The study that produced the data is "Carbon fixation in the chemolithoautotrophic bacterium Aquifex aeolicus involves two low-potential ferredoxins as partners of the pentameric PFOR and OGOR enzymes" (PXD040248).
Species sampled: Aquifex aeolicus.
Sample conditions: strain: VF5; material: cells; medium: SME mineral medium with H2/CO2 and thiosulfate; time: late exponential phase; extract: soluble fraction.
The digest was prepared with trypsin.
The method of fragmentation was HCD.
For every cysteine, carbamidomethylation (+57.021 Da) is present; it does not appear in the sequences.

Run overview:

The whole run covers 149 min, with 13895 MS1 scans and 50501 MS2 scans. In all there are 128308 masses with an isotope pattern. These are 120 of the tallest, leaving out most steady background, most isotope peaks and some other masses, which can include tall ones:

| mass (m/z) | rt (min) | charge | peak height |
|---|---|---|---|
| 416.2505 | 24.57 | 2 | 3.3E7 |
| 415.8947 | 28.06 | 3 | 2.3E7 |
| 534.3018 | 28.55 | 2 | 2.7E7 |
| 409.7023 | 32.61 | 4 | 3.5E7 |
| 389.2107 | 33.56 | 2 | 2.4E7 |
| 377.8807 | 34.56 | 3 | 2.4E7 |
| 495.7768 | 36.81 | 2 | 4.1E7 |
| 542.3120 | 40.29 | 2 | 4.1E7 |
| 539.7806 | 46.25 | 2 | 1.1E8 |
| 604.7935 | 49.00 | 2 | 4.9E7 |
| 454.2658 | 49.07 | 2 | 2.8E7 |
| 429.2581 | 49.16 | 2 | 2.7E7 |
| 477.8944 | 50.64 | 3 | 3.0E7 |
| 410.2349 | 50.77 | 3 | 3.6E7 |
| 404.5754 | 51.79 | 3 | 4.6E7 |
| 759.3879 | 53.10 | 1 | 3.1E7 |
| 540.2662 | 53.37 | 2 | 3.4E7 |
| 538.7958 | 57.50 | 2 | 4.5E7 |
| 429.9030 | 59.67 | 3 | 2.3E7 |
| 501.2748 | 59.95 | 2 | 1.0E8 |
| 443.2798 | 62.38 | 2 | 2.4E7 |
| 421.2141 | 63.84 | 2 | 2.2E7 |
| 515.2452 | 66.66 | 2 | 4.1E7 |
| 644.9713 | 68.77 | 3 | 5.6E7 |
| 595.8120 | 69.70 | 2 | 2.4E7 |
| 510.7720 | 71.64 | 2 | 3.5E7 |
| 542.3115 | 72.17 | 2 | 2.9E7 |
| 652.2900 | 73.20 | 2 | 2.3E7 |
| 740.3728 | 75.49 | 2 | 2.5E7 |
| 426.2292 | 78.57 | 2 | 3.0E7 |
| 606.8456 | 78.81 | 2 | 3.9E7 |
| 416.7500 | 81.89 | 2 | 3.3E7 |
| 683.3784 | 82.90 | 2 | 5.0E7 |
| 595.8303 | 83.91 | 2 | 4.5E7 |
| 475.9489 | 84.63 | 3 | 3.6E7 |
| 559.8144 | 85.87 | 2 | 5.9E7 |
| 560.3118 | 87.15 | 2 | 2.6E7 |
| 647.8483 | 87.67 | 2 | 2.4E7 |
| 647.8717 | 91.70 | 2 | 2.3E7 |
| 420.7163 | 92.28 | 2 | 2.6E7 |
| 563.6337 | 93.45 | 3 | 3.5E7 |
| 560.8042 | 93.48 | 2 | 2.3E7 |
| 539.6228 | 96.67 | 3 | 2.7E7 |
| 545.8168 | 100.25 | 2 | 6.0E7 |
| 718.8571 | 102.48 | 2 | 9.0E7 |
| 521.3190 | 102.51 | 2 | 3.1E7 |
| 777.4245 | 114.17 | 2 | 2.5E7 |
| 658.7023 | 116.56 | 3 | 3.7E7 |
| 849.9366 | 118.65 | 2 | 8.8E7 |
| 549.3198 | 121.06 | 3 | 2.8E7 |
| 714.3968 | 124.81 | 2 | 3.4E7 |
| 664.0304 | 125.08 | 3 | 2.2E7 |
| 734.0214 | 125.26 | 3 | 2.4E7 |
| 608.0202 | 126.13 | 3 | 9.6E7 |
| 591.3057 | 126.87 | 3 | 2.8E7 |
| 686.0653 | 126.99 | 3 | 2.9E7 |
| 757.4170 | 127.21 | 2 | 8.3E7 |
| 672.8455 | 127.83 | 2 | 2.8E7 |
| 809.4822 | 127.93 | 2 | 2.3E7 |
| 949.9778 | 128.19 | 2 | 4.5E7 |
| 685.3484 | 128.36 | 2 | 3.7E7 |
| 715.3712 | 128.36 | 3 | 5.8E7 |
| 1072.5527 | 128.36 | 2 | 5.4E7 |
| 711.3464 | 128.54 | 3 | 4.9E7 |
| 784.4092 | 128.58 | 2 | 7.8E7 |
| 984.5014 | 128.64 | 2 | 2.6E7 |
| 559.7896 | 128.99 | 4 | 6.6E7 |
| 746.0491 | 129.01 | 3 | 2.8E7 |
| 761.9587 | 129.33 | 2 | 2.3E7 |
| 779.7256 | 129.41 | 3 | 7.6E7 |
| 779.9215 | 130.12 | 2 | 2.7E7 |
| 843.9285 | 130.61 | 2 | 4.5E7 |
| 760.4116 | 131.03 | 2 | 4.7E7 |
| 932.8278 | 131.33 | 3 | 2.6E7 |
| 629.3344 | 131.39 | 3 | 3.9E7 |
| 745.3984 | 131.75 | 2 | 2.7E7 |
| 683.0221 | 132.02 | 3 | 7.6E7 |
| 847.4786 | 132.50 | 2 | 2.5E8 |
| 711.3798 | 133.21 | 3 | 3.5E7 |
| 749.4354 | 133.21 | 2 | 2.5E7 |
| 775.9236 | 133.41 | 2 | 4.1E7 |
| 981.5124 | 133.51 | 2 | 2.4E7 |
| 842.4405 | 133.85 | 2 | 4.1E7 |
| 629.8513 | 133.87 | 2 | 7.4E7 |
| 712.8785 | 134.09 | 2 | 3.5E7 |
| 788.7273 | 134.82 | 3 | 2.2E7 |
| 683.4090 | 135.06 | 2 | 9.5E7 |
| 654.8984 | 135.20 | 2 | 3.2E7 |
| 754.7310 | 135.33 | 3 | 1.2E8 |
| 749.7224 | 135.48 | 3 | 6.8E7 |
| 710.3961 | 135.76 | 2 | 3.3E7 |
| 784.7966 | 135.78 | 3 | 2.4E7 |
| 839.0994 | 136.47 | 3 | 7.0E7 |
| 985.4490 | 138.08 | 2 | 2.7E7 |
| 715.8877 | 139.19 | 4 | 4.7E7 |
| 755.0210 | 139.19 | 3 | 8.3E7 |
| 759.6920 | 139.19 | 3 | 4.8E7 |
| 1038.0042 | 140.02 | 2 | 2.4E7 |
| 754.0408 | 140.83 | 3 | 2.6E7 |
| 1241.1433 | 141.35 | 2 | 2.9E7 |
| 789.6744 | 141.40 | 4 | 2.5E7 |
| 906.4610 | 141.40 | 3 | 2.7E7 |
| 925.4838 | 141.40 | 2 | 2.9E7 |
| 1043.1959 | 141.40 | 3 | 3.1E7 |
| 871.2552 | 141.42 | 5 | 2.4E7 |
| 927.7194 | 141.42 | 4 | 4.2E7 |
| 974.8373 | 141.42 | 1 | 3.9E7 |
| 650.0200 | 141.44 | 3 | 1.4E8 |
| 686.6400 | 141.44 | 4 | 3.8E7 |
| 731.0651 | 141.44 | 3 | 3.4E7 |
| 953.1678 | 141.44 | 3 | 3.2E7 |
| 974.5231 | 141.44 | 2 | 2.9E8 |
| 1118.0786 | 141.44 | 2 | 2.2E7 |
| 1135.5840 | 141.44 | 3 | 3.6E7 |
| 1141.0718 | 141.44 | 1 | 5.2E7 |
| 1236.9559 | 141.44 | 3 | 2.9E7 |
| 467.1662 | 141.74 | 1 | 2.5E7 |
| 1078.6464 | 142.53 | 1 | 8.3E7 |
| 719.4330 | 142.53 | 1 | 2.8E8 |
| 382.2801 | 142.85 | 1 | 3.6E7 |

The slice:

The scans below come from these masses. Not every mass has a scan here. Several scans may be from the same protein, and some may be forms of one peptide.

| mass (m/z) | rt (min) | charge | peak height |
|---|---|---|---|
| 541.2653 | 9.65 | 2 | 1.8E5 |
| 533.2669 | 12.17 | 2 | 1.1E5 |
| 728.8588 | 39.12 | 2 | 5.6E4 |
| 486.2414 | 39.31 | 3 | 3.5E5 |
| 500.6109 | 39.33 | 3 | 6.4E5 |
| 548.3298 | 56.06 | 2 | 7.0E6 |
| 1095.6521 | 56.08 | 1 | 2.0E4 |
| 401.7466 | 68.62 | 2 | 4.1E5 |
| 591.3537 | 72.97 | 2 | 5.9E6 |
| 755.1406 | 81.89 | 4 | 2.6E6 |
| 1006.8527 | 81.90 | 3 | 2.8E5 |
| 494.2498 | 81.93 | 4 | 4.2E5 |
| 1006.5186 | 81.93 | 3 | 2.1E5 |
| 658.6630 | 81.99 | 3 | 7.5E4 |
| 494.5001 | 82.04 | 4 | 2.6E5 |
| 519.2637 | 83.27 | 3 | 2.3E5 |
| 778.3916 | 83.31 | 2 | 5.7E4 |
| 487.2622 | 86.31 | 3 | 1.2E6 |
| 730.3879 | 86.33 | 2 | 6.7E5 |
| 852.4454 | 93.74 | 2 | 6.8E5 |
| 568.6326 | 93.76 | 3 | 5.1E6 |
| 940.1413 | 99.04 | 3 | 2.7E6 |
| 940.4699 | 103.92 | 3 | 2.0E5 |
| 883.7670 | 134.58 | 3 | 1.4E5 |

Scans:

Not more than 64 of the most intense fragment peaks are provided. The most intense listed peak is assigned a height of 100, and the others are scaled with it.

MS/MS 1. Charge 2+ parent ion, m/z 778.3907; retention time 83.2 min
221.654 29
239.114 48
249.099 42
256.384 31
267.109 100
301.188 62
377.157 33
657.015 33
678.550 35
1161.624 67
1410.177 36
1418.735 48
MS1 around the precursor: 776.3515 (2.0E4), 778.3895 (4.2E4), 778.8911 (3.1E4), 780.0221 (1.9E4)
Annotation: y3 = 301.188 | y11 = 1161.624 | y13 = 1418.735 | b2 = 267.109 | b2-H2O = 249.099 | b3-H2O = 377.157 | a2 = 239.114
Best hit: HEQGVDTFVEIGPK
Confidence in the match: 85%
Source protein: Malonyl CoA-acyl carrier protein transacylase (fabD, O67041)

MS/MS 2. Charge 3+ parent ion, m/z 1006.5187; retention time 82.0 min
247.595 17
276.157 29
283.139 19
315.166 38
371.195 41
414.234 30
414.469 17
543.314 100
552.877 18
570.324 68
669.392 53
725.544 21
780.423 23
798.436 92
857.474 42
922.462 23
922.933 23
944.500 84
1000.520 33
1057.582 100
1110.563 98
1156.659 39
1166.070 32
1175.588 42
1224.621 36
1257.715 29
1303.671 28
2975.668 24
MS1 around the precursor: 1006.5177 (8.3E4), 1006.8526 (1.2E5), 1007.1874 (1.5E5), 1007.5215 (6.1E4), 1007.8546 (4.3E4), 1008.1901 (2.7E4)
Annotation: y2 = 276.157 | y5 = 543.314 | y8 = 857.474 | y9 = 944.500 | y10 = 1057.582 | y11 = 1156.659 | y12 = 1257.715 | y21 2+ = 1110.563 | y23 2+ = 1224.621 | b3 = 315.166 | b4 = 414.234 | b6 = 570.324 | b7 = 669.392 | b8 = 798.436 | y22-H2O 2+ = 1166.070 | b8-H2O = 780.423 | b18-NH3 2+ = 922.933 | precursor-H2O 3+ = 1000.520 | internal PAN = 283.139 | internal DVGV = 371.195
Best hit: AKDVGVVEPANYNSSTQTVISGEKPAVEK
Confidence in the match: 90%
Source protein: Malonyl CoA-acyl carrier protein transacylase (fabD, O67041)

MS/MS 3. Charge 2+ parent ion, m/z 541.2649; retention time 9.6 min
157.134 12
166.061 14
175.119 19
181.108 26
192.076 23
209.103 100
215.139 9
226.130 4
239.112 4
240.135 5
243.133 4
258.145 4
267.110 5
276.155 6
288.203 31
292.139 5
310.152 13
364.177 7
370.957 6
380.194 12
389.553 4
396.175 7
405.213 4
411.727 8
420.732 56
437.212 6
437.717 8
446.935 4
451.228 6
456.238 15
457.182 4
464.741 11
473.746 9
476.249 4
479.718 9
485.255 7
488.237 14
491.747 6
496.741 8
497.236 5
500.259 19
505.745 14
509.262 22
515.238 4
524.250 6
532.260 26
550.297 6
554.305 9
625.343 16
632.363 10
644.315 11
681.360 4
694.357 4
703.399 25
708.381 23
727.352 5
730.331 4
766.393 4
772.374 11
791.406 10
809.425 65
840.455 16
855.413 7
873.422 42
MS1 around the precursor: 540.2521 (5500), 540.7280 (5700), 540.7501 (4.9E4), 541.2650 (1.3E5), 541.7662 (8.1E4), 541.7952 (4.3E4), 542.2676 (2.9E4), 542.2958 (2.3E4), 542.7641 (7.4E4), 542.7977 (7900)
Annotation: y1 = 175.119 | y2 = 288.203 | y4 = 554.305 | y5 = 625.343 | y6 = 772.374 | y7 = 873.422 | y7 2+ = 437.212 | y8 2+ = 505.745 | b2 = 209.103 | b3 = 310.152 | b4 = 457.182 | y6-CH4SO = 708.381 | y7-CH4SO = 809.425 | y7-H2O = 855.413 | y7-CH4SO 2+ = 405.213 | y8-CH4SO 2+ = 473.746 | y8-H2O 2+ = 496.741 | y8-NH3 2+ = 497.236 | b3-H2O = 292.139 | b7-CH4SO = 730.331 | a2 = 181.108 | precursor-CH4SO 2+ = 509.262 | precursor-H2O 2+ = 532.260
Best hit: AHTM(ox)AHEIR
Confidence in the match: 99%
Source protein: Malonyl CoA-acyl carrier protein transacylase (fabD, O67041)
Likely co-fragmented peptide: LEHAVEKEK, charge 2, m/z 541.80; its peaks: b2 = 243.133 | y2 = 276.155 | b3 = 380.194 | b4 = 451.228 | b5 = 550.297 | y5 = 632.363 | y6 = 703.399 | y7 = 840.455

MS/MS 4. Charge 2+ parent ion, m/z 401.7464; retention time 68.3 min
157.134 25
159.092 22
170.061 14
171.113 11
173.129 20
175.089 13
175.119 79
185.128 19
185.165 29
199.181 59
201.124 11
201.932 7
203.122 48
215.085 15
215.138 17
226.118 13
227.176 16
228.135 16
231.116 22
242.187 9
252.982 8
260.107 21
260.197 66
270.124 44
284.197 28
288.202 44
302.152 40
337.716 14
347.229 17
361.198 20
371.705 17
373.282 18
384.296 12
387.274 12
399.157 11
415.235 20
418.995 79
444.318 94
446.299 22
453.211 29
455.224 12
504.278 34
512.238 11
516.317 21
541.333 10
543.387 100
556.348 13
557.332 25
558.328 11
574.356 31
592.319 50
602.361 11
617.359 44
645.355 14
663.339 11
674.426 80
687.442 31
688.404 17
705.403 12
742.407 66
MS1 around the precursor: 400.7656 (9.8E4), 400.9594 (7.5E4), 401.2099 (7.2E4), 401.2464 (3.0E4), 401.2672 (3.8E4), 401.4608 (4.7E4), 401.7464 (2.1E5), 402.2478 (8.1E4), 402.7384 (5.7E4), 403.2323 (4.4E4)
Annotation: y2 = 260.197 | y3 = 373.282 | y4 = 444.318 | y5 = 543.387 | y6 = 674.426 | y6 2+ = 337.716 | b3 = 260.107 | y2-H2O = 242.187 | internal VAI = 284.197 | internal AMV = 302.152 | internal MVAI = 415.235
Best hit: GAMVAILK
Confidence in the match: 99%
Source protein: Malonyl CoA-acyl carrier protein transacylase (fabD, O67041)
Likely co-fragmented peptide: LLQVSLK, charge 2, m/z 400.77; its peaks: b2 = 227.176 | y3 = 347.229 | y4 = 446.299 | b5 = 541.333 | y5 = 574.356 | y6 = 687.442

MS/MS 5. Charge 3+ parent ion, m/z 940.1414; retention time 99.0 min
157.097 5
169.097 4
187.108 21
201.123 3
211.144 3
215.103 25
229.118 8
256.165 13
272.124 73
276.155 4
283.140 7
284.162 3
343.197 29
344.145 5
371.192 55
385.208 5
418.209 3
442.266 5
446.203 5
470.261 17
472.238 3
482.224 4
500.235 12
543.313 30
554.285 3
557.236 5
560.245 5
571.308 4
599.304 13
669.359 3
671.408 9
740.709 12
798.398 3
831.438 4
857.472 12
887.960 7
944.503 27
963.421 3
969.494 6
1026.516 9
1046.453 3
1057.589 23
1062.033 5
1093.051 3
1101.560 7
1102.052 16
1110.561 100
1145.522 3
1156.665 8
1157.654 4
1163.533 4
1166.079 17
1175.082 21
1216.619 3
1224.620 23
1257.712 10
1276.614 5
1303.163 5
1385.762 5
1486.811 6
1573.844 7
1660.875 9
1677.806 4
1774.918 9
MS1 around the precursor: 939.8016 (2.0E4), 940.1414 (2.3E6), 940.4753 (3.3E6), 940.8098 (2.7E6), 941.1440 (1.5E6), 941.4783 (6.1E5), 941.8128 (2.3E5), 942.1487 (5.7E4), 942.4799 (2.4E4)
Relative to scan 2, the neutral mass is about 199.13 Da lighter. Recurring here: that scan's y5, y8, y9, y10, y11, y12, y21 2+ and y23 2+. Moved by the same mass: scan 2's b4 to 215.103 (b2 here), b6 to 371.192 (b4 here), b7 to 470.261 (b5 here), b8 to 599.304 (b6 here).
Annotation: y2 = 276.155 | y5 = 543.313 | y6 = 671.408 | y8 = 857.472 | y9 = 944.503 | y10 = 1057.589 | y11 = 1156.665 | y12 = 1257.712 | y13 = 1385.762 | y14 = 1486.811 | y15 = 1573.844 | y16 = 1660.875 | y17 = 1774.918 | y17 2+ = 887.960 | y18 2+ = 969.494 | y19 2+ = 1026.516 | y20 2+ = 1062.033 | y21 2+ = 1110.561 | y22 2+ = 1175.082 | y23 2+ = 1224.620 | b2 = 215.103 | b3 = 272.124 | b4 = 371.192 | b5 = 470.261 | b6 = 599.304 | y21-H2O 2+ = 1101.560 | y21-NH3 2+ = 1102.052 | y22-H2O 2+ = 1166.079 | a2 = 187.108 | a4 = 343.197 | a5 = 442.266 | a6 = 571.308 | internal VG = 157.097 | internal PA = 169.097 | internal TV = 201.123 | internal VE = 229.118 | internal VGV = 256.165 | internal PAN = 283.140 | internal GVVE = 385.208 | internal PANY = 446.203 | internal PANYN = 560.245
Best hit: DVGVVEPANYNSSTQTVISGEKPAVEK
Confidence in the match: 99%
Source protein: Malonyl CoA-acyl carrier protein transacylase (fabD, O67041)

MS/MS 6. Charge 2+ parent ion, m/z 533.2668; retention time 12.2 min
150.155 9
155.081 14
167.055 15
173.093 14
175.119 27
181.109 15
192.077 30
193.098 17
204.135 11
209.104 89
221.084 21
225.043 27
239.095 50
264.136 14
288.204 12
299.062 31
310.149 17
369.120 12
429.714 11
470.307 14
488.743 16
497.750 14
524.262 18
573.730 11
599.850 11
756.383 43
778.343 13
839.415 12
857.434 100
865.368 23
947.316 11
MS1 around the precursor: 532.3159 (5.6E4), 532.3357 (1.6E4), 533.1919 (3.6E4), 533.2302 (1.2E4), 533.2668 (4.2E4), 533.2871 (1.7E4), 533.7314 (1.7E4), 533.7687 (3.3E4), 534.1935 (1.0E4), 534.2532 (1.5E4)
Against scan 3, the neutral mass is about 16.00 Da lighter. Recurring here: scan 3's b2, b3, y1 and y2. Moved by the same mass, divided by the ion's charge: that scan's y6 to 756.383, y7 to 857.434, y8 2+ to 497.750.
Annotation: y1 = 175.119 | y2 = 288.204 | y6 = 756.383 | y7 = 857.434 | y8 2+ = 497.750 | b2 = 209.104 | b3 = 310.149 | y7-H2O = 839.415 | y8-H2O 2+ = 488.743 | a2 = 181.109 | precursor-H2O 2+ = 524.262
Best hit: AHTMAHEIR
Confidence in the match: 99%
Source protein: Malonyl CoA-acyl carrier protein transacylase (fabD, O67041)

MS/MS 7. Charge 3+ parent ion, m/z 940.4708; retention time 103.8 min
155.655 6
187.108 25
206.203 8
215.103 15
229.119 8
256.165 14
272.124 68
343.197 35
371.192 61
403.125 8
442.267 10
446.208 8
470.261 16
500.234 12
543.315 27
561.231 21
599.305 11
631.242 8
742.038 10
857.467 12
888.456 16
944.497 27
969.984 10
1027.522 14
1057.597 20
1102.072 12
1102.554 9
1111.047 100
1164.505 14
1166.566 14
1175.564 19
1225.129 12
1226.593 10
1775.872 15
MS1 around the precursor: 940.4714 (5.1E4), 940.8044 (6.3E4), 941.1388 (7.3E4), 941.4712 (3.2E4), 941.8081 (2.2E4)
Against scan 5, this peptide measures about 0.99 Da heavier. Shared peaks include that scan's b3, b4, b5, b6, y5, y8, y9 and y10. Moved by the same mass, divided by the ion's charge: that scan's y17 to 1775.872, y17 2+ to 888.456, y18 2+ to 969.984, y21 2+ to 1111.047, y22 2+ to 1175.564.
Annotation: y5 = 543.315 | y8 = 857.467 | y9 = 944.497 | y10 = 1057.597 | y17 = 1775.872 | y17 2+ = 888.456 | y18 2+ = 969.984 | y21 2+ = 1111.047 | y22 2+ = 1175.564 | y23 2+ = 1225.129 | b2 = 215.103 | b3 = 272.124 | b4 = 371.192 | b5 = 470.261 | b6 = 599.305 | y21-NH3 2+ = 1102.554 | y22-H2O 2+ = 1166.566 | a2 = 187.108 | a4 = 343.197 | a5 = 442.267 | internal VE = 229.119 | internal VGV = 256.165 | internal PANYN(deam) = 561.231
Best hit: DVGVVEPANYN(deam)SSTQTVISGEKPAVEK
Confidence in the match: 65%
Other contenders: DVGVVEPANYNSSTQ(deam)TVISGEKPAVEK - 15%
The peaks do not settle the modification site.
Source protein: Malonyl CoA-acyl carrier protein transacylase (fabD, O67041), if the peptide is right

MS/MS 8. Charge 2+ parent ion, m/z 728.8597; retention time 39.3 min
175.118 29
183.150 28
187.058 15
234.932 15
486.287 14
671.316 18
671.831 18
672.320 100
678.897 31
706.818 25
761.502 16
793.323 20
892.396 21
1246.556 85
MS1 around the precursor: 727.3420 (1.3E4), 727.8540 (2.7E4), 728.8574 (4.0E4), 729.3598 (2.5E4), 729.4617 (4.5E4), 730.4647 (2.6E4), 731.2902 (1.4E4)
Annotation: y1 = 175.118 | y6 = 793.323 | y7 = 892.396 | y10 = 1246.556 | y11 2+ = 672.320 | a2 = 183.150
Best hit: LPPEKVEEACER
Confidence in the match: 90%
Source protein: Malonyl CoA-acyl carrier protein transacylase (fabD, O67041)

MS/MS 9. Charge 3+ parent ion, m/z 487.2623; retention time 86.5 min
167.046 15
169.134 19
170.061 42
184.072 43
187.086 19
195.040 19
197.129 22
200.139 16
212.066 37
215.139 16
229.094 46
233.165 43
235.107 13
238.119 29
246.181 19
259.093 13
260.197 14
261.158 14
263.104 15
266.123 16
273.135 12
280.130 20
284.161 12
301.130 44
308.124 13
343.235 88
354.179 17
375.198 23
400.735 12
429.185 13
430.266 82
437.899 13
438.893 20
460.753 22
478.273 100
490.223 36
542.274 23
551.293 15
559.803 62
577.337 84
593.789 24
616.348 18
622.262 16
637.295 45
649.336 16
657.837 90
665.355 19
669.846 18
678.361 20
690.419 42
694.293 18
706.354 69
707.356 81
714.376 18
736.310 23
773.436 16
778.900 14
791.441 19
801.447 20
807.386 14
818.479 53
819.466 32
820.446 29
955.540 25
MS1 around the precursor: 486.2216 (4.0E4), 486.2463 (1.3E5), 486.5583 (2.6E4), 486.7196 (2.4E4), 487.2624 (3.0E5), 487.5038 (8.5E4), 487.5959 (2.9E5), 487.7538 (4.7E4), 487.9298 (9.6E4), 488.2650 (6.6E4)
Annotation: y2 = 246.181 | y3 = 343.235 | y4 = 430.266 | y5 = 577.337 | y6 = 690.419 | y7 = 818.479 | y8 = 955.540 | y8 2+ = 478.273 | y9 2+ = 559.803 | y10 2+ = 616.348 | b2 = 229.094 | y7-NH3 = 801.447 | y7-H2O 2+ = 400.735 | y9-NH3 2+ = 551.293 | b2-NH3 = 212.066 | internal SPV = 284.161 | internal LYHQ = 542.274
Best hit: NNLYHQIFSPVK
Confidence in the match: 99%
Source protein: Malonyl CoA-acyl carrier protein transacylase (fabD, O67041)
Likely co-fragmented peptide: TRLDYGIFDGGNK, charge 3, m/z 485.91; its peaks: y2 = 261.158 | y4 = 375.198 | y5 = 490.223 | y6 = 637.295 | b5 = 649.336 | b6 = 706.354

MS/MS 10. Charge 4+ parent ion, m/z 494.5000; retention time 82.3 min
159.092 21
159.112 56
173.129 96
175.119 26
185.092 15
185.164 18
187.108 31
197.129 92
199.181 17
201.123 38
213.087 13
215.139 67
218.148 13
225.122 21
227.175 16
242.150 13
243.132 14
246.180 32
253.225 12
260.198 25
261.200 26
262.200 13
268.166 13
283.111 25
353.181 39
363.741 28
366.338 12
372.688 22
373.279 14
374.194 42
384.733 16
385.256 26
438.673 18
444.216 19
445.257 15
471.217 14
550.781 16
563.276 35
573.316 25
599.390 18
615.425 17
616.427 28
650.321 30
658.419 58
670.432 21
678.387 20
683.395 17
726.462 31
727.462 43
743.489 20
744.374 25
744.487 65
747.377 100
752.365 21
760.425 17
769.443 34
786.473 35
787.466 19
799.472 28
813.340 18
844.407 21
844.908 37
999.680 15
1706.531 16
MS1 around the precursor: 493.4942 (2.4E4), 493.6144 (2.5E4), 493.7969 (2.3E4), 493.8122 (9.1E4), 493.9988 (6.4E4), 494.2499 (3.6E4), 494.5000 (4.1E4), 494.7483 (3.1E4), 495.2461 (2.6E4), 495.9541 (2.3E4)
Annotation: y1 = 175.119 | y6 = 650.321 | y7 = 747.377 | y7 2+ = 374.194 | y13 2+ = 752.365 | y15 2+ = 844.407 | y15 3+ = 563.276 | b2 = 187.108 | b3-H2O = 268.166 | a2 = 159.112 | y15 2+ iso1 = 844.908
Best hit: VSVPSHCSLMKPAADAFR isolated at M+2
Confidence in the match: 85%
Source protein: Malonyl CoA-acyl carrier protein transacylase (fabD, O67041)

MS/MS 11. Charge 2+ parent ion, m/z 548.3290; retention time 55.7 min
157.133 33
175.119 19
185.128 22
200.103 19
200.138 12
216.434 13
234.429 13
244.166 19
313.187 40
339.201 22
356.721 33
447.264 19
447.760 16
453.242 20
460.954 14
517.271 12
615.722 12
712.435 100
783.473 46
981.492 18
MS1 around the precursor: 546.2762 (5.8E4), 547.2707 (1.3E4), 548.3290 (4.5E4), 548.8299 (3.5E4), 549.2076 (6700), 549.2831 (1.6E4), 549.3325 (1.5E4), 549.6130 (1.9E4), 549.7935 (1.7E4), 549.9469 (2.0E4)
Annotation: y6 = 712.435 | y6 2+ = 356.721 | y7 = 783.473 | b2 = 185.128 | b3 = 313.187 | y8-NH3 2+ = 447.760 | a2 = 157.133 | internal AQ = 200.103 | internal PIQ = 339.201 | internal PIQN = 453.242
Best hit: LAQAPIQNIK
Confidence in the match: 90%
Source protein: Malonyl CoA-acyl carrier protein transacylase (fabD, O67041)

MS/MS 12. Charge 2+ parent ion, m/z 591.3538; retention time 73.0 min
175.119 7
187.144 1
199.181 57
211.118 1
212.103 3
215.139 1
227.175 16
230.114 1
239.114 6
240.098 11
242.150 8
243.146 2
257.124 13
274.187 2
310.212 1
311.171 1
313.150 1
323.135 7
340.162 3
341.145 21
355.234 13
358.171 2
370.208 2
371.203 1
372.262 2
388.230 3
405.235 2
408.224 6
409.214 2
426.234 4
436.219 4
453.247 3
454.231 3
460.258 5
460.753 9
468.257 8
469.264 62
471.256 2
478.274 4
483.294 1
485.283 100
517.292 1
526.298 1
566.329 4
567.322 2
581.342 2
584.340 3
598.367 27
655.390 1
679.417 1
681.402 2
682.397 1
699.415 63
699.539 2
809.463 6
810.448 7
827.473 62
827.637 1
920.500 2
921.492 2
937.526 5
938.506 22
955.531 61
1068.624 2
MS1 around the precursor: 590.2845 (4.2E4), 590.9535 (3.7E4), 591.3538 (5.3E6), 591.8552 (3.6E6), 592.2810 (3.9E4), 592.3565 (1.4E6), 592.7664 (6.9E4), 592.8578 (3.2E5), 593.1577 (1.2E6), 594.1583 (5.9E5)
Annotation: y1 = 175.119 | y2 = 274.187 | y3 = 388.230 | y4 = 485.283 | y5 = 598.367 | y6 = 699.415 | y7 = 827.473 | y8 = 955.531 | y8 2+ = 478.274 | y9 = 1068.624 | b2 = 227.175 | b3 = 355.234 | b4 = 483.294 | b5 = 584.340 | y3-NH3 = 371.203 | y4-NH3 = 468.257 | y5-NH3 = 581.342 | y6-H2O = 681.402 | y7-H2O = 809.463 | y7-NH3 = 810.448 | y7-H2O 2+ = 405.235 | y8-H2O = 937.526 | y8-NH3 = 938.506 | y8-H2O 2+ = 469.264 | y9-NH3 2+ = 526.298 | b5-H2O = 566.329 | b6-H2O = 679.417 | a2 = 199.181 | internal TL-CO = 187.144 | internal PN = 212.103 | internal TL = 215.139 | internal QT = 230.114 | internal IQ = 242.150 | internal QQ = 257.124 | internal PNV = 311.171 | internal QQT-H2O = 340.162 | internal QQT = 358.171 | internal IQQ = 370.208 | internal TLPN = 426.234 | internal IQQT = 471.256
Best hit: LIQQTLPNVR
Confidence in the match: 99%
Source protein: Malonyl CoA-acyl carrier protein transacylase (fabD, O67041)

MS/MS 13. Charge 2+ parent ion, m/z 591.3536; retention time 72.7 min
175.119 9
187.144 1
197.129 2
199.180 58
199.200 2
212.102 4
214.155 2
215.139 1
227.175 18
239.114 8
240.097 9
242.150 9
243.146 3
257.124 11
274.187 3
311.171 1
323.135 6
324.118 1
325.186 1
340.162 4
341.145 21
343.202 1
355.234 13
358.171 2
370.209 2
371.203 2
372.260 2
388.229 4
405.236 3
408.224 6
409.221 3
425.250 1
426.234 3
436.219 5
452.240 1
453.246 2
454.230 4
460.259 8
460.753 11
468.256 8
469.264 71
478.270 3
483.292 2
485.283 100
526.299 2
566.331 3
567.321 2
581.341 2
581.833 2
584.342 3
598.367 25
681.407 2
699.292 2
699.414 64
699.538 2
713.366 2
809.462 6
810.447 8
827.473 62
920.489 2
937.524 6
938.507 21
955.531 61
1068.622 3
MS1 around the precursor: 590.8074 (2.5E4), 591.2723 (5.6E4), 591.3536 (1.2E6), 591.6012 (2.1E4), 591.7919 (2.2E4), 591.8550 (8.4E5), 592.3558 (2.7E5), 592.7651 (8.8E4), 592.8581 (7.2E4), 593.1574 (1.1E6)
The same precursor as scan 12 and at about the same time. The peaks in common include that scan's y3, y4, y5, y6, y7, y8, y8 2+ and y9.
Annotation: y1 = 175.119 | y2 = 274.187 | y3 = 388.229 | y4 = 485.283 | y5 = 598.367 | y6 = 699.414 | y7 = 827.473 | y8 = 955.531 | y8 2+ = 478.270 | y9 = 1068.622 | b2 = 227.175 | b3 = 355.234 | b4 = 483.292 | b5 = 584.342 | y3-NH3 = 371.203 | y4-NH3 = 468.256 | y5-NH3 = 581.341 | y6-H2O = 681.407 | y7-H2O = 809.462 | y7-NH3 = 810.447 | y7-H2O 2+ = 405.236 | y8-H2O = 937.524 | y8-NH3 = 938.507 | y8-H2O 2+ = 469.264 | y9-NH3 2+ = 526.299 | b5-H2O = 566.331 | a2 = 199.180 | internal TL-CO = 187.144 | internal TL-H2O = 197.129 | internal PN = 212.102 | internal IQ-CO = 214.155 | internal TL = 215.139 | internal IQ = 242.150 | internal QQ = 257.124 | internal PNV = 311.171 | internal LPN = 325.186 | internal QQT-H2O = 340.162 | internal QQT = 358.171 | internal IQQ = 370.209 | internal TLPN = 426.234
Best hit: LIQQTLPNVR
Confidence in the match: 99%
Source protein: Malonyl CoA-acyl carrier protein transacylase (fabD, O67041)

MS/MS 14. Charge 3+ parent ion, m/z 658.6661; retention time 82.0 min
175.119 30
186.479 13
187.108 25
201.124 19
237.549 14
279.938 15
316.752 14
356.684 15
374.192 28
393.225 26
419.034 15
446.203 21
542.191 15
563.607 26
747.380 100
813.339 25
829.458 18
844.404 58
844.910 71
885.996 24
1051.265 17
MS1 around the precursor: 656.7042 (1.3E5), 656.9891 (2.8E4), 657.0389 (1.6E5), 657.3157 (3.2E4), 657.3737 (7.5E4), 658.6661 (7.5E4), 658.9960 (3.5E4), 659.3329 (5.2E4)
Annotation: y1 = 175.119 | y3 = 393.225 | y7 = 747.380 | y7 2+ = 374.192 | y15 2+ = 844.404 | b2 = 187.108 | internal SL = 201.124 | y15 2+ iso1 = 844.910
Best hit: VSVPSHCSLMKPAADAFR isolated at M+1
Confidence in the match: 90%
Source protein: Malonyl CoA-acyl carrier protein transacylase (fabD, O67041)

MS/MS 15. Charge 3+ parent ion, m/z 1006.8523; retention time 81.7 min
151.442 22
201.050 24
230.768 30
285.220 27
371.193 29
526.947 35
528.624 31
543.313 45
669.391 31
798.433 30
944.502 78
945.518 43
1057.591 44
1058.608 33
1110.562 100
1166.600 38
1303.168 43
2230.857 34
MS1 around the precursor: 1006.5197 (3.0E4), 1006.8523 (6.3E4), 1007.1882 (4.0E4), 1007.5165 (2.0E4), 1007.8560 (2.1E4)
Annotation: y5 = 543.313 | y9 = 944.502 | y10 = 1057.591 | y21 2+ = 1110.562 | b7 = 669.391 | b8 = 798.433 | internal DVGV = 371.193
Best hit: AKDVGVVEPANYNSSTQTVISGEKPAVEK isolated at M+1
Confidence in the match: 60%
Source protein: Malonyl CoA-acyl carrier protein transacylase (fabD, O67041), if the peptide is right

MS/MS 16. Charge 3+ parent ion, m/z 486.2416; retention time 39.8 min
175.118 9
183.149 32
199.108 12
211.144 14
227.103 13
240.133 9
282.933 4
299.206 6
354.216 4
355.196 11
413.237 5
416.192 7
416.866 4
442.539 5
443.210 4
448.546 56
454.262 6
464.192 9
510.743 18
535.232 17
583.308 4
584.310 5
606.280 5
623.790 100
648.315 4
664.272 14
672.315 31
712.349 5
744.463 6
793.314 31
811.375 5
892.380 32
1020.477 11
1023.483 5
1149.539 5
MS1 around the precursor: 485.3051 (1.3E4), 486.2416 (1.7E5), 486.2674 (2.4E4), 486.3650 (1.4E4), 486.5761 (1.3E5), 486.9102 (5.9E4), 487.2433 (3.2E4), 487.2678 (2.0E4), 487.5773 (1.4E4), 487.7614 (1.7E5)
The same neutral mass as scan 8, at another charge and at about the same time. Recurring here: scan 8's y1, y6, y7 and y11 2+.
Annotation: y1 = 175.118 | y3 = 464.192 | y4 = 535.232 | y5 = 664.272 | y6 = 793.314 | y7 = 892.380 | y8 = 1020.477 | y8 2+ = 510.743 | y10 2+ = 623.790 | y11 2+ = 672.315 | y11 3+ = 448.546 | b2 = 211.144 | a2 = 183.149 | internal PE-CO = 199.108 | internal PE = 227.103 | internal PEK = 355.196 | internal PEKVE = 583.308 | internal PEKVEE = 712.349
Best hit: LPPEKVEEACER
Confidence in the match: 99%
Source protein: Malonyl CoA-acyl carrier protein transacylase (fabD, O67041)

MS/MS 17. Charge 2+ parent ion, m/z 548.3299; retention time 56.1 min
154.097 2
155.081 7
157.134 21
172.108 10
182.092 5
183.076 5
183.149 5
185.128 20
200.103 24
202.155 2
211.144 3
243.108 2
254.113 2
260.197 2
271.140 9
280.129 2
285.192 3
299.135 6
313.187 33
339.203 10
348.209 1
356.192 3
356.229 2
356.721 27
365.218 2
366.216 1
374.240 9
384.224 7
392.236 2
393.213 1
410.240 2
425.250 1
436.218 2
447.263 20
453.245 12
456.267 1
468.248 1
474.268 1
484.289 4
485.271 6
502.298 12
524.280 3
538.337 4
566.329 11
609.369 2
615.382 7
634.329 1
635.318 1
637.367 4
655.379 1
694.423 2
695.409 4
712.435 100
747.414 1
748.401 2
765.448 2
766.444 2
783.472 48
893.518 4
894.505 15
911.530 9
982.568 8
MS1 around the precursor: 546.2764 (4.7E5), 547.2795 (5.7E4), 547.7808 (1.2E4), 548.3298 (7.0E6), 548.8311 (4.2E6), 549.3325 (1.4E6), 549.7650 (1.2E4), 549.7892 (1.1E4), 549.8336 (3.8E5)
Same precursor as scan 11 and at about the same time. The peaks in common include that scan's b2, b3, y6, y6 2+ and y7.
Annotation: y2 = 260.197 | y3 = 374.240 | y4 = 502.298 | y5 = 615.382 | y6 = 712.435 | y6 2+ = 356.721 | y7 = 783.472 | y7 2+ = 392.236 | y8 = 911.530 | y8 2+ = 456.267 | y9 = 982.568 | b2 = 185.128 | b3 = 313.187 | b4 = 384.224 | y3-H2O = 356.229 | y4-H2O = 484.289 | y4-NH3 = 485.271 | y6-NH3 = 695.409 | y6-NH3 2+ = 348.209 | y7-NH3 = 766.444 | y8-NH3 = 894.505 | b4-H2O = 366.216 | a2 = 157.134 | a3 = 285.192 | internal AQ-CO = 172.108 | internal PI-CO = 183.149 | internal AQ = 200.103 | internal PI = 211.144 | internal QN = 243.108 | internal AQA = 271.140 | internal PIQ = 339.203 | internal IQN = 356.192 | internal QAPI = 410.240 | internal PIQN = 453.245 | internal PIQNI = 566.329
Best hit: LAQAPIQNIK
Confidence in the match: 99%
Source protein: Malonyl CoA-acyl carrier protein transacylase (fabD, O67041)

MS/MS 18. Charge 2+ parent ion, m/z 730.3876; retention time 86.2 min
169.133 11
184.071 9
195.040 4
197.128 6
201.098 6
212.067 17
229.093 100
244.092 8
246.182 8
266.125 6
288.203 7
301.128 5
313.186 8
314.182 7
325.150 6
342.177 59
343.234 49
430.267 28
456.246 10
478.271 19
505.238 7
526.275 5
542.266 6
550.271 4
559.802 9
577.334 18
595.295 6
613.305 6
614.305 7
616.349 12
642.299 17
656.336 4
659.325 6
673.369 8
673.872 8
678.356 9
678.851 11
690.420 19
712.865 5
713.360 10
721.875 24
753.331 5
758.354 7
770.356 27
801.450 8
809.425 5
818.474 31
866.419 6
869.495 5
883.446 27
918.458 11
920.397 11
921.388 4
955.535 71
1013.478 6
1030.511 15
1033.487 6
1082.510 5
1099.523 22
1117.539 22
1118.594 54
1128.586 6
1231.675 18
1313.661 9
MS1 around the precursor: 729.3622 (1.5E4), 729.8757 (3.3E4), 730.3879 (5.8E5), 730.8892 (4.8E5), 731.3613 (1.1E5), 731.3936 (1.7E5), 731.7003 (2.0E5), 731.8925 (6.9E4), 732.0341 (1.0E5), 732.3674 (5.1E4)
Same neutral mass as scan 9, in a different charge state and at about the same time. Recurring here: scan 9's y4, y5, y6, y7, y8, y8 2+, y9 2+ and y10 2+.
Annotation: y2 = 246.182 | y3 = 343.234 | y4 = 430.267 | y5 = 577.334 | y6 = 690.420 | y7 = 818.474 | y8 = 955.535 | y8 2+ = 478.271 | y9 = 1118.594 | y9 2+ = 559.802 | y10 = 1231.675 | y10 2+ = 616.349 | y11 2+ = 673.369 | b2 = 229.093 | b3 = 342.177 | b4 = 505.238 | b5 = 642.299 | b6 = 770.356 | b7 = 883.446 | b8 = 1030.511 | b9 = 1117.539 | b11 = 1313.661 | y7-NH3 = 801.450 | b2-NH3 = 212.067 | b3-NH3 = 325.150 | b6-NH3 = 753.331 | b7-NH3 = 866.419 | b8-NH3 = 1013.478 | b9-H2O = 1099.523 | b9-H2O 2+ = 550.271 | a2 = 201.098 | a3 = 314.182 | a5 = 614.305 | precursor-NH3 2+ = 721.875 | internal PV-CO = 169.133 | internal PV = 197.128 | internal HQ = 266.125 | internal YH = 301.128 | internal HQIF = 526.275 | y11 2+ iso1 = 673.872
Best hit: NNLYHQIFSPVK
Confidence in the match: 99%
Source protein: Malonyl CoA-acyl carrier protein transacylase (fabD, O67041)

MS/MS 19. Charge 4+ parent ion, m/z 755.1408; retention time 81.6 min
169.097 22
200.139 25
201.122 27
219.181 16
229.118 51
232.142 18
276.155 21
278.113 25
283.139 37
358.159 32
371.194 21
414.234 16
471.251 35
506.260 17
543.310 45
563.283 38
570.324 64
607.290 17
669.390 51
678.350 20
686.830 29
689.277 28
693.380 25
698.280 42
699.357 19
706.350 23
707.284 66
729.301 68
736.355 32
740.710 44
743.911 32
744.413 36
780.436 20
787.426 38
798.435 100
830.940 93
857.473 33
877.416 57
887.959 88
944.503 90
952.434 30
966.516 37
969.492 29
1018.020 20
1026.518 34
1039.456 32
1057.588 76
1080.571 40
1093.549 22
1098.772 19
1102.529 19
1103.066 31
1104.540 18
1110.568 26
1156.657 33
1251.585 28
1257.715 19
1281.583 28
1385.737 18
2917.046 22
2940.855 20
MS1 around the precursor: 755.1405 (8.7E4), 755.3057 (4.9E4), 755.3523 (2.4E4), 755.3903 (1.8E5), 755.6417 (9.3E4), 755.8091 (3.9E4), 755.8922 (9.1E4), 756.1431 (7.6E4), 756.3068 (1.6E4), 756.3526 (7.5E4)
The same neutral mass as scan 2, at another charge and at about the same time. Shared peaks include that scan's y2, y5, y8, y9, y10, y11, y12 and y21 2+.
Annotation: y2 = 276.155 | y5 = 543.310 | y8 = 857.473 | y9 = 944.503 | y10 = 1057.588 | y11 = 1156.657 | y12 = 1257.715 | y13 2+ = 693.380 | y14 2+ = 743.911 | y15 2+ = 787.426 | y16 2+ = 830.940 | y17 2+ = 887.959 | y18 2+ = 969.492 | y19 2+ = 1026.518 | y21 2+ = 1110.568 | y21 3+ = 740.710 | b2 = 200.139 | b4 = 414.234 | b5 = 471.251 | b6 = 570.324 | b7 = 669.390 | b8 = 798.435 | b10 = 966.516 | b11 = 1080.571 | internal PA = 169.097 | internal TV = 201.122 | internal VE = 229.118 | internal NY = 278.113 | internal PAN = 283.139 | internal DVGV = 371.194 | y14 2+ iso1 = 744.413
Best hit: AKDVGVVEPANYNSSTQTVISGEKPAVEK
Confidence in the match: 99%
Source protein: Malonyl CoA-acyl carrier protein transacylase (fabD, O67041)

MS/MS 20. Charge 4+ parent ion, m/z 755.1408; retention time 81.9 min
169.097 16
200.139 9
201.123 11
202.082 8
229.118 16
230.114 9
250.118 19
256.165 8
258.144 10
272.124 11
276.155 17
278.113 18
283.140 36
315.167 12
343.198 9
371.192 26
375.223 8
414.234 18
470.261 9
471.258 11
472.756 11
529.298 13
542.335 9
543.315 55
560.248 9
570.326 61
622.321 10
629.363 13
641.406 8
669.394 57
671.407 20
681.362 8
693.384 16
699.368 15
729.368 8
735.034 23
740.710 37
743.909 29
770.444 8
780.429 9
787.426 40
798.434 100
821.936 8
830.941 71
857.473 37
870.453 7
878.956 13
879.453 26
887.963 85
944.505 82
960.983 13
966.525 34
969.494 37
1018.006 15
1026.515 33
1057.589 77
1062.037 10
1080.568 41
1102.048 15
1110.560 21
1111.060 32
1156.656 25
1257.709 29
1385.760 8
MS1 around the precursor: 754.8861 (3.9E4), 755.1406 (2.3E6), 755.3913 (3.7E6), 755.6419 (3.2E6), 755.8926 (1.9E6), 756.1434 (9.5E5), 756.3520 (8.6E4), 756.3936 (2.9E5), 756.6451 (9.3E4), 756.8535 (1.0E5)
The same precursor as scan 19 and at about the same time. Recurring here: scan 19's y14 2+, y15 2+, y16 2+, y17 2+, y18 2+, y19 2+, y21 2+ and y21 3+.
Annotation: y2 = 276.155 | y3 = 375.223 | y5 = 543.315 | y6 = 671.407 | y8 = 857.473 | y9 = 944.505 | y9 2+ = 472.756 | y10 = 1057.589 | y10 2+ = 529.298 | y11 = 1156.656 | y12 = 1257.709 | y13 = 1385.760 | y13 2+ = 693.384 | y14 2+ = 743.909 | y15 2+ = 787.426 | y16 2+ = 830.941 | y17 2+ = 887.963 | y18 2+ = 969.494 | y19 2+ = 1026.515 | y20 2+ = 1062.037 | y21 2+ = 1110.560 | y21 3+ = 740.710 | b2 = 200.139 | b3 = 315.167 | b4 = 414.234 | b5 = 471.258 | b6 = 570.326 | b7 = 669.394 | b8 = 798.434 | b10 = 966.525 | b11 = 1080.568 | b12 2+ = 622.321 | y2-H2O = 258.144 | y16-H2O 2+ = 821.936 | y17-H2O 2+ = 878.956 | y17-NH3 2+ = 879.453 | y18-NH3 2+ = 960.983 | y19-NH3 2+ = 1018.006 | y21-NH3 2+ = 1102.048 | b8-H2O = 780.429 | a8 = 770.444 | internal PA = 169.097 | internal TV = 201.123 | internal NS = 202.082 | internal VE = 229.118 | internal TQ = 230.114 | internal NY-CO = 250.118 | internal VGV = 256.165 | internal DVG = 272.124 | internal NY = 278.113 | internal PAN = 283.140 | internal KDV = 343.198 | internal DVGV = 371.192 | internal PANYN = 560.248 | y21 2+ iso1 = 1111.060
Best hit: AKDVGVVEPANYNSSTQTVISGEKPAVEK
Confidence in the match: 99%
Source protein: Malonyl CoA-acyl carrier protein transacylase (fabD, O67041)

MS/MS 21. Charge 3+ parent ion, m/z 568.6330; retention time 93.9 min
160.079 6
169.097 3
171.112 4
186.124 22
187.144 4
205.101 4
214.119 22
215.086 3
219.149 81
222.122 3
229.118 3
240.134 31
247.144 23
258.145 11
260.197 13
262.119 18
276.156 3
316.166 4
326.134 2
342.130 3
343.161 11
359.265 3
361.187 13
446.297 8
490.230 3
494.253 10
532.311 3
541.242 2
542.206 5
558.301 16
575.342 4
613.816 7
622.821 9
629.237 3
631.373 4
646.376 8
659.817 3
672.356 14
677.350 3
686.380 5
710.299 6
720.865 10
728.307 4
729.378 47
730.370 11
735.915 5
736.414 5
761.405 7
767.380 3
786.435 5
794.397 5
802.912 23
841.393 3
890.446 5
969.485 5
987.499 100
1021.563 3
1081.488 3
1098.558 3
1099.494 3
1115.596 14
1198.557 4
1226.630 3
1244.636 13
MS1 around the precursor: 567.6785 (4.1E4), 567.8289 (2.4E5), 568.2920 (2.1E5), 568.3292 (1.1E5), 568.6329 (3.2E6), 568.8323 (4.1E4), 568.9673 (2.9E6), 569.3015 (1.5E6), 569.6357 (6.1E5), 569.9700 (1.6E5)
Annotation: y2 = 260.197 | y3 = 359.265 | y4 = 446.297 | y5 = 575.342 | y6 = 646.376 | y7 = 761.405 | y8 = 890.446 | y9 = 987.499 | y9 2+ = 494.253 | y10 = 1115.596 | y10 2+ = 558.301 | y11 = 1244.636 | y11 2+ = 622.821 | y12 2+ = 672.356 | y13 2+ = 729.378 | y14 2+ = 802.912 | b2 = 247.144 | b3 = 361.187 | y9-H2O = 969.485 | y10-NH3 = 1098.558 | y11-H2O = 1226.630 | y11-H2O 2+ = 613.816 | y13-NH3 2+ = 720.865 | y14-NH3 2+ = 794.397 | a2 = 219.149 | internal NV-CO = 186.124 | internal NV = 214.119 | internal VE = 229.118 | internal EK-H2O = 240.134 | internal EK = 258.145 | internal FN = 262.119 | internal PED = 342.130 | internal NVE = 343.161 | internal FNVE = 490.230 | internal PEDAE = 542.206 | internal PEDAES = 629.237
Best hit: VFNVEKPEDAESVLK
Confidence in the match: 99%
Source protein: Malonyl CoA-acyl carrier protein transacylase (fabD, O67041)

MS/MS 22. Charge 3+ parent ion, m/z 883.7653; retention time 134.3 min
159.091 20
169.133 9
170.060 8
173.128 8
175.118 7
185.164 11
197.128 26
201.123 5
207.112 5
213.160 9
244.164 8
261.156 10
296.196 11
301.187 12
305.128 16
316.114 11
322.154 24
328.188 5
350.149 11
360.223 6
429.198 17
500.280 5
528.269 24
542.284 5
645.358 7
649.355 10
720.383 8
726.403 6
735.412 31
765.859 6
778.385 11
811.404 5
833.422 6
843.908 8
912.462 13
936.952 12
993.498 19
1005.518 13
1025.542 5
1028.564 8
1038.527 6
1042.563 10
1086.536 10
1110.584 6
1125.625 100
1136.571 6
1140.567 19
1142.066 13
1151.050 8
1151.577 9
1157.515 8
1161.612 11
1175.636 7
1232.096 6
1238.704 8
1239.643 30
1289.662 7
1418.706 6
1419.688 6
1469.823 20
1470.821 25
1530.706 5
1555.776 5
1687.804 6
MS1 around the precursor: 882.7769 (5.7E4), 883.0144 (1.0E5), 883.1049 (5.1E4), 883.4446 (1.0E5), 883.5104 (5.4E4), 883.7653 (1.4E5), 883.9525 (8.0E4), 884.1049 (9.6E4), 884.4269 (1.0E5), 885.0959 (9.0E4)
Against scan 1, the neutral mass is about 1093.51 Da heavier. Shared peaks include scan 1's y3, y11 and y13.
Annotation: y2 = 244.164 | y3 = 301.187 | y9 = 1005.518 | y11 = 1161.612 | y12 = 1289.662 | y13 = 1418.706 | y14 = 1555.776 | y14 2+ = 778.385 | y15 2+ = 843.908 | y16 2+ = 936.952 | y17 2+ = 993.498 | y19 2+ = 1086.536 | y21 2+ = 1232.096 | b2 = 350.149 | y20-NH3 2+ = 1142.066 | a2 = 322.154 | immonium W = 159.091
Best hit: WYQSVIWMHEQGVDTFVEIGPK
Confidence in the match: 99%
Source protein: Malonyl CoA-acyl carrier protein transacylase (fabD, O67041)

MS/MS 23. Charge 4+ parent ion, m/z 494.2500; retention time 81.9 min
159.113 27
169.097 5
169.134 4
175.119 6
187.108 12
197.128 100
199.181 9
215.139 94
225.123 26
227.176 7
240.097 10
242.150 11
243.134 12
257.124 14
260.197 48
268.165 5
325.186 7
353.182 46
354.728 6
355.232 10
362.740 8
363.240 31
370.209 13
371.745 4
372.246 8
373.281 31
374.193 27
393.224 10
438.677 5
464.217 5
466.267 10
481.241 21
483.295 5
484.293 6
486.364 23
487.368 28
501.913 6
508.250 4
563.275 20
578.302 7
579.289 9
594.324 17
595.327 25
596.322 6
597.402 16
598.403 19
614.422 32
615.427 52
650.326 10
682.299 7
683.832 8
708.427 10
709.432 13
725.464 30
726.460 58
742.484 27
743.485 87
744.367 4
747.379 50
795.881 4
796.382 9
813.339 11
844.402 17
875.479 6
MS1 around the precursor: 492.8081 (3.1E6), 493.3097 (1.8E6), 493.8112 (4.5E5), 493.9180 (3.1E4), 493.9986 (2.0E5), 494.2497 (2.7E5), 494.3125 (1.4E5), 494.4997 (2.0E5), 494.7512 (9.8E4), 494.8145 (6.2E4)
Annotation: y1 = 175.119 | y3 = 393.224 | y4 = 508.250 | y5 = 579.289 | y6 = 650.326 | y7 = 747.379 | y7 2+ = 374.193 | y8 = 875.479 | y12 2+ = 683.832 | y13 3+ = 501.913 | y14 2+ = 795.881 | y15 2+ = 844.402 | y15 3+ = 563.275 | b2 = 187.108 | b2-H2O = 169.097 | b3-H2O = 268.165 | a2 = 159.113 | y14 2+ iso1 = 796.382
Best hit: VSVPSHCSLMKPAADAFR isolated at M+1
Confidence in the match: 99%
Source protein: Malonyl CoA-acyl carrier protein transacylase (fabD, O67041)

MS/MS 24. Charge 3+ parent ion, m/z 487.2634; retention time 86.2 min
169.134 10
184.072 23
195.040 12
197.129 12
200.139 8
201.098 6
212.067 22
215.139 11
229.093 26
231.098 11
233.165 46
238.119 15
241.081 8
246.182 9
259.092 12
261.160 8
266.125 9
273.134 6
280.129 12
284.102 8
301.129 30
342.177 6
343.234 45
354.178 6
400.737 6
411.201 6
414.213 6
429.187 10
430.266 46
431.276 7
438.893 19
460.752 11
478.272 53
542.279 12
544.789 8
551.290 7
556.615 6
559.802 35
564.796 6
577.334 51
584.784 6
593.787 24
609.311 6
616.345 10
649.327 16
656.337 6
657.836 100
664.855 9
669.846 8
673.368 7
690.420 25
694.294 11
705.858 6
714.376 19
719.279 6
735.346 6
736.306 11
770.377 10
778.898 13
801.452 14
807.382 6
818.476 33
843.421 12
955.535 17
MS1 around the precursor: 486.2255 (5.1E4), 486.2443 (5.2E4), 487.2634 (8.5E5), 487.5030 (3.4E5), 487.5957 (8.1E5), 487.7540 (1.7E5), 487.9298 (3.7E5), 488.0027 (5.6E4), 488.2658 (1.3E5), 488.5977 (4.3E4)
The same precursor as scan 9 and at about the same time. The peaks in common include scan 9's y4, y5, y6, y7, y8, y8 2+, y9 2+ and y10 2+.
Annotation: y2 = 246.182 | y3 = 343.234 | y4 = 430.266 | y5 = 577.334 | y6 = 690.420 | y7 = 818.476 | y8 = 955.535 | y8 2+ = 478.272 | y9 2+ = 559.802 | y10 2+ = 616.345 | y11 2+ = 673.368 | b2 = 229.093 | b3 = 342.177 | y7-NH3 = 801.452 | y7-H2O 2+ = 400.737 | y9-NH3 2+ = 551.290 | y11-NH3 2+ = 664.855 | b2-NH3 = 212.067 | a2 = 201.098 | internal PV-CO = 169.134 | internal PV = 197.129 | internal IF-CO = 233.165 | internal IF = 261.160 | internal HQ = 266.125 | internal YH-CO = 273.134 | internal YH = 301.129 | internal LYH = 414.213 | internal YHQ = 429.187
Best hit: NNLYHQIFSPVK
Confidence in the match: 99%
Source protein: Malonyl CoA-acyl carrier protein transacylase (fabD, O67041)

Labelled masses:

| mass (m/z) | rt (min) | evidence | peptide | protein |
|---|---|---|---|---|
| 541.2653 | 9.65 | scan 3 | AHTM(ox)AHEIR | fabD |
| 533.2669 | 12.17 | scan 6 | AHTMAHEIR | fabD |
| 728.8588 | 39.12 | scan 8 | LPPEKVEEACER | fabD |
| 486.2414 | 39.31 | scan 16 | LPPEKVEEACER | fabD |
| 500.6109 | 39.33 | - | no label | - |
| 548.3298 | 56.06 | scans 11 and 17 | LAQAPIQNIK | fabD |
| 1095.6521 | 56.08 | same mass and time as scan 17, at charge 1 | LAQAPIQNIK | fabD |
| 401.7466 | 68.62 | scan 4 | GAMVAILK | fabD |
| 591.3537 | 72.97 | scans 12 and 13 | LIQQTLPNVR | fabD |
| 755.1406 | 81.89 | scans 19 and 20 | AKDVGVVEPANYNSSTQTVISGEKPAVEK | fabD |
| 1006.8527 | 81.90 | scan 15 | AKDVGVVEPANYNSSTQTVISGEKPAVEK isolated at M+1 (uncertain) | fabD, if the peptide is right |
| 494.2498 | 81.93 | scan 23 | VSVPSHCSLMKPAADAFR isolated at M+1 | fabD |
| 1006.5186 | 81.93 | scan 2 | AKDVGVVEPANYNSSTQTVISGEKPAVEK | fabD |
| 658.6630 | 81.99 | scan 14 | VSVPSHCSLMKPAADAFR isolated at M+1 | fabD |
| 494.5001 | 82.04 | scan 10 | VSVPSHCSLMKPAADAFR isolated at M+2 | fabD |
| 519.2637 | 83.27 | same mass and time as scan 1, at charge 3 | HEQGVDTFVEIGPK | fabD |
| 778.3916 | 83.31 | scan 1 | HEQGVDTFVEIGPK | fabD |
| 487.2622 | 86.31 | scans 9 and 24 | NNLYHQIFSPVK | fabD |
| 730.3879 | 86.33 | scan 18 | NNLYHQIFSPVK | fabD |
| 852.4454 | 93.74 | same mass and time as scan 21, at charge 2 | VFNVEKPEDAESVLK | fabD |
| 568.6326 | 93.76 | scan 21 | VFNVEKPEDAESVLK | fabD |
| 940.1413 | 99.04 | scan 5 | DVGVVEPANYNSSTQTVISGEKPAVEK | fabD |
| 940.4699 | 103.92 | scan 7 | DVGVVEPANYN(deam)SSTQTVISGEKPAVEK (uncertain) | fabD, if the peptide is right |
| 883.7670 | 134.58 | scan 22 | WYQSVIWMHEQGVDTFVEIGPK | fabD |

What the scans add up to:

- Scans 1, 2, 3, 4, 5, 6, 8, 9, 10, 11, 12, 13, 14, 16, 17, 18, 19, 20, 21, 22, 23 and 24: 12 peptides of Malonyl CoA-acyl carrier protein transacylase (fabD, O67041). These scans cover residues 146-194, 211-228, 231-240, 251-293 and 299-323 of its 326 residues. Scans 7 and 15 may belong here too.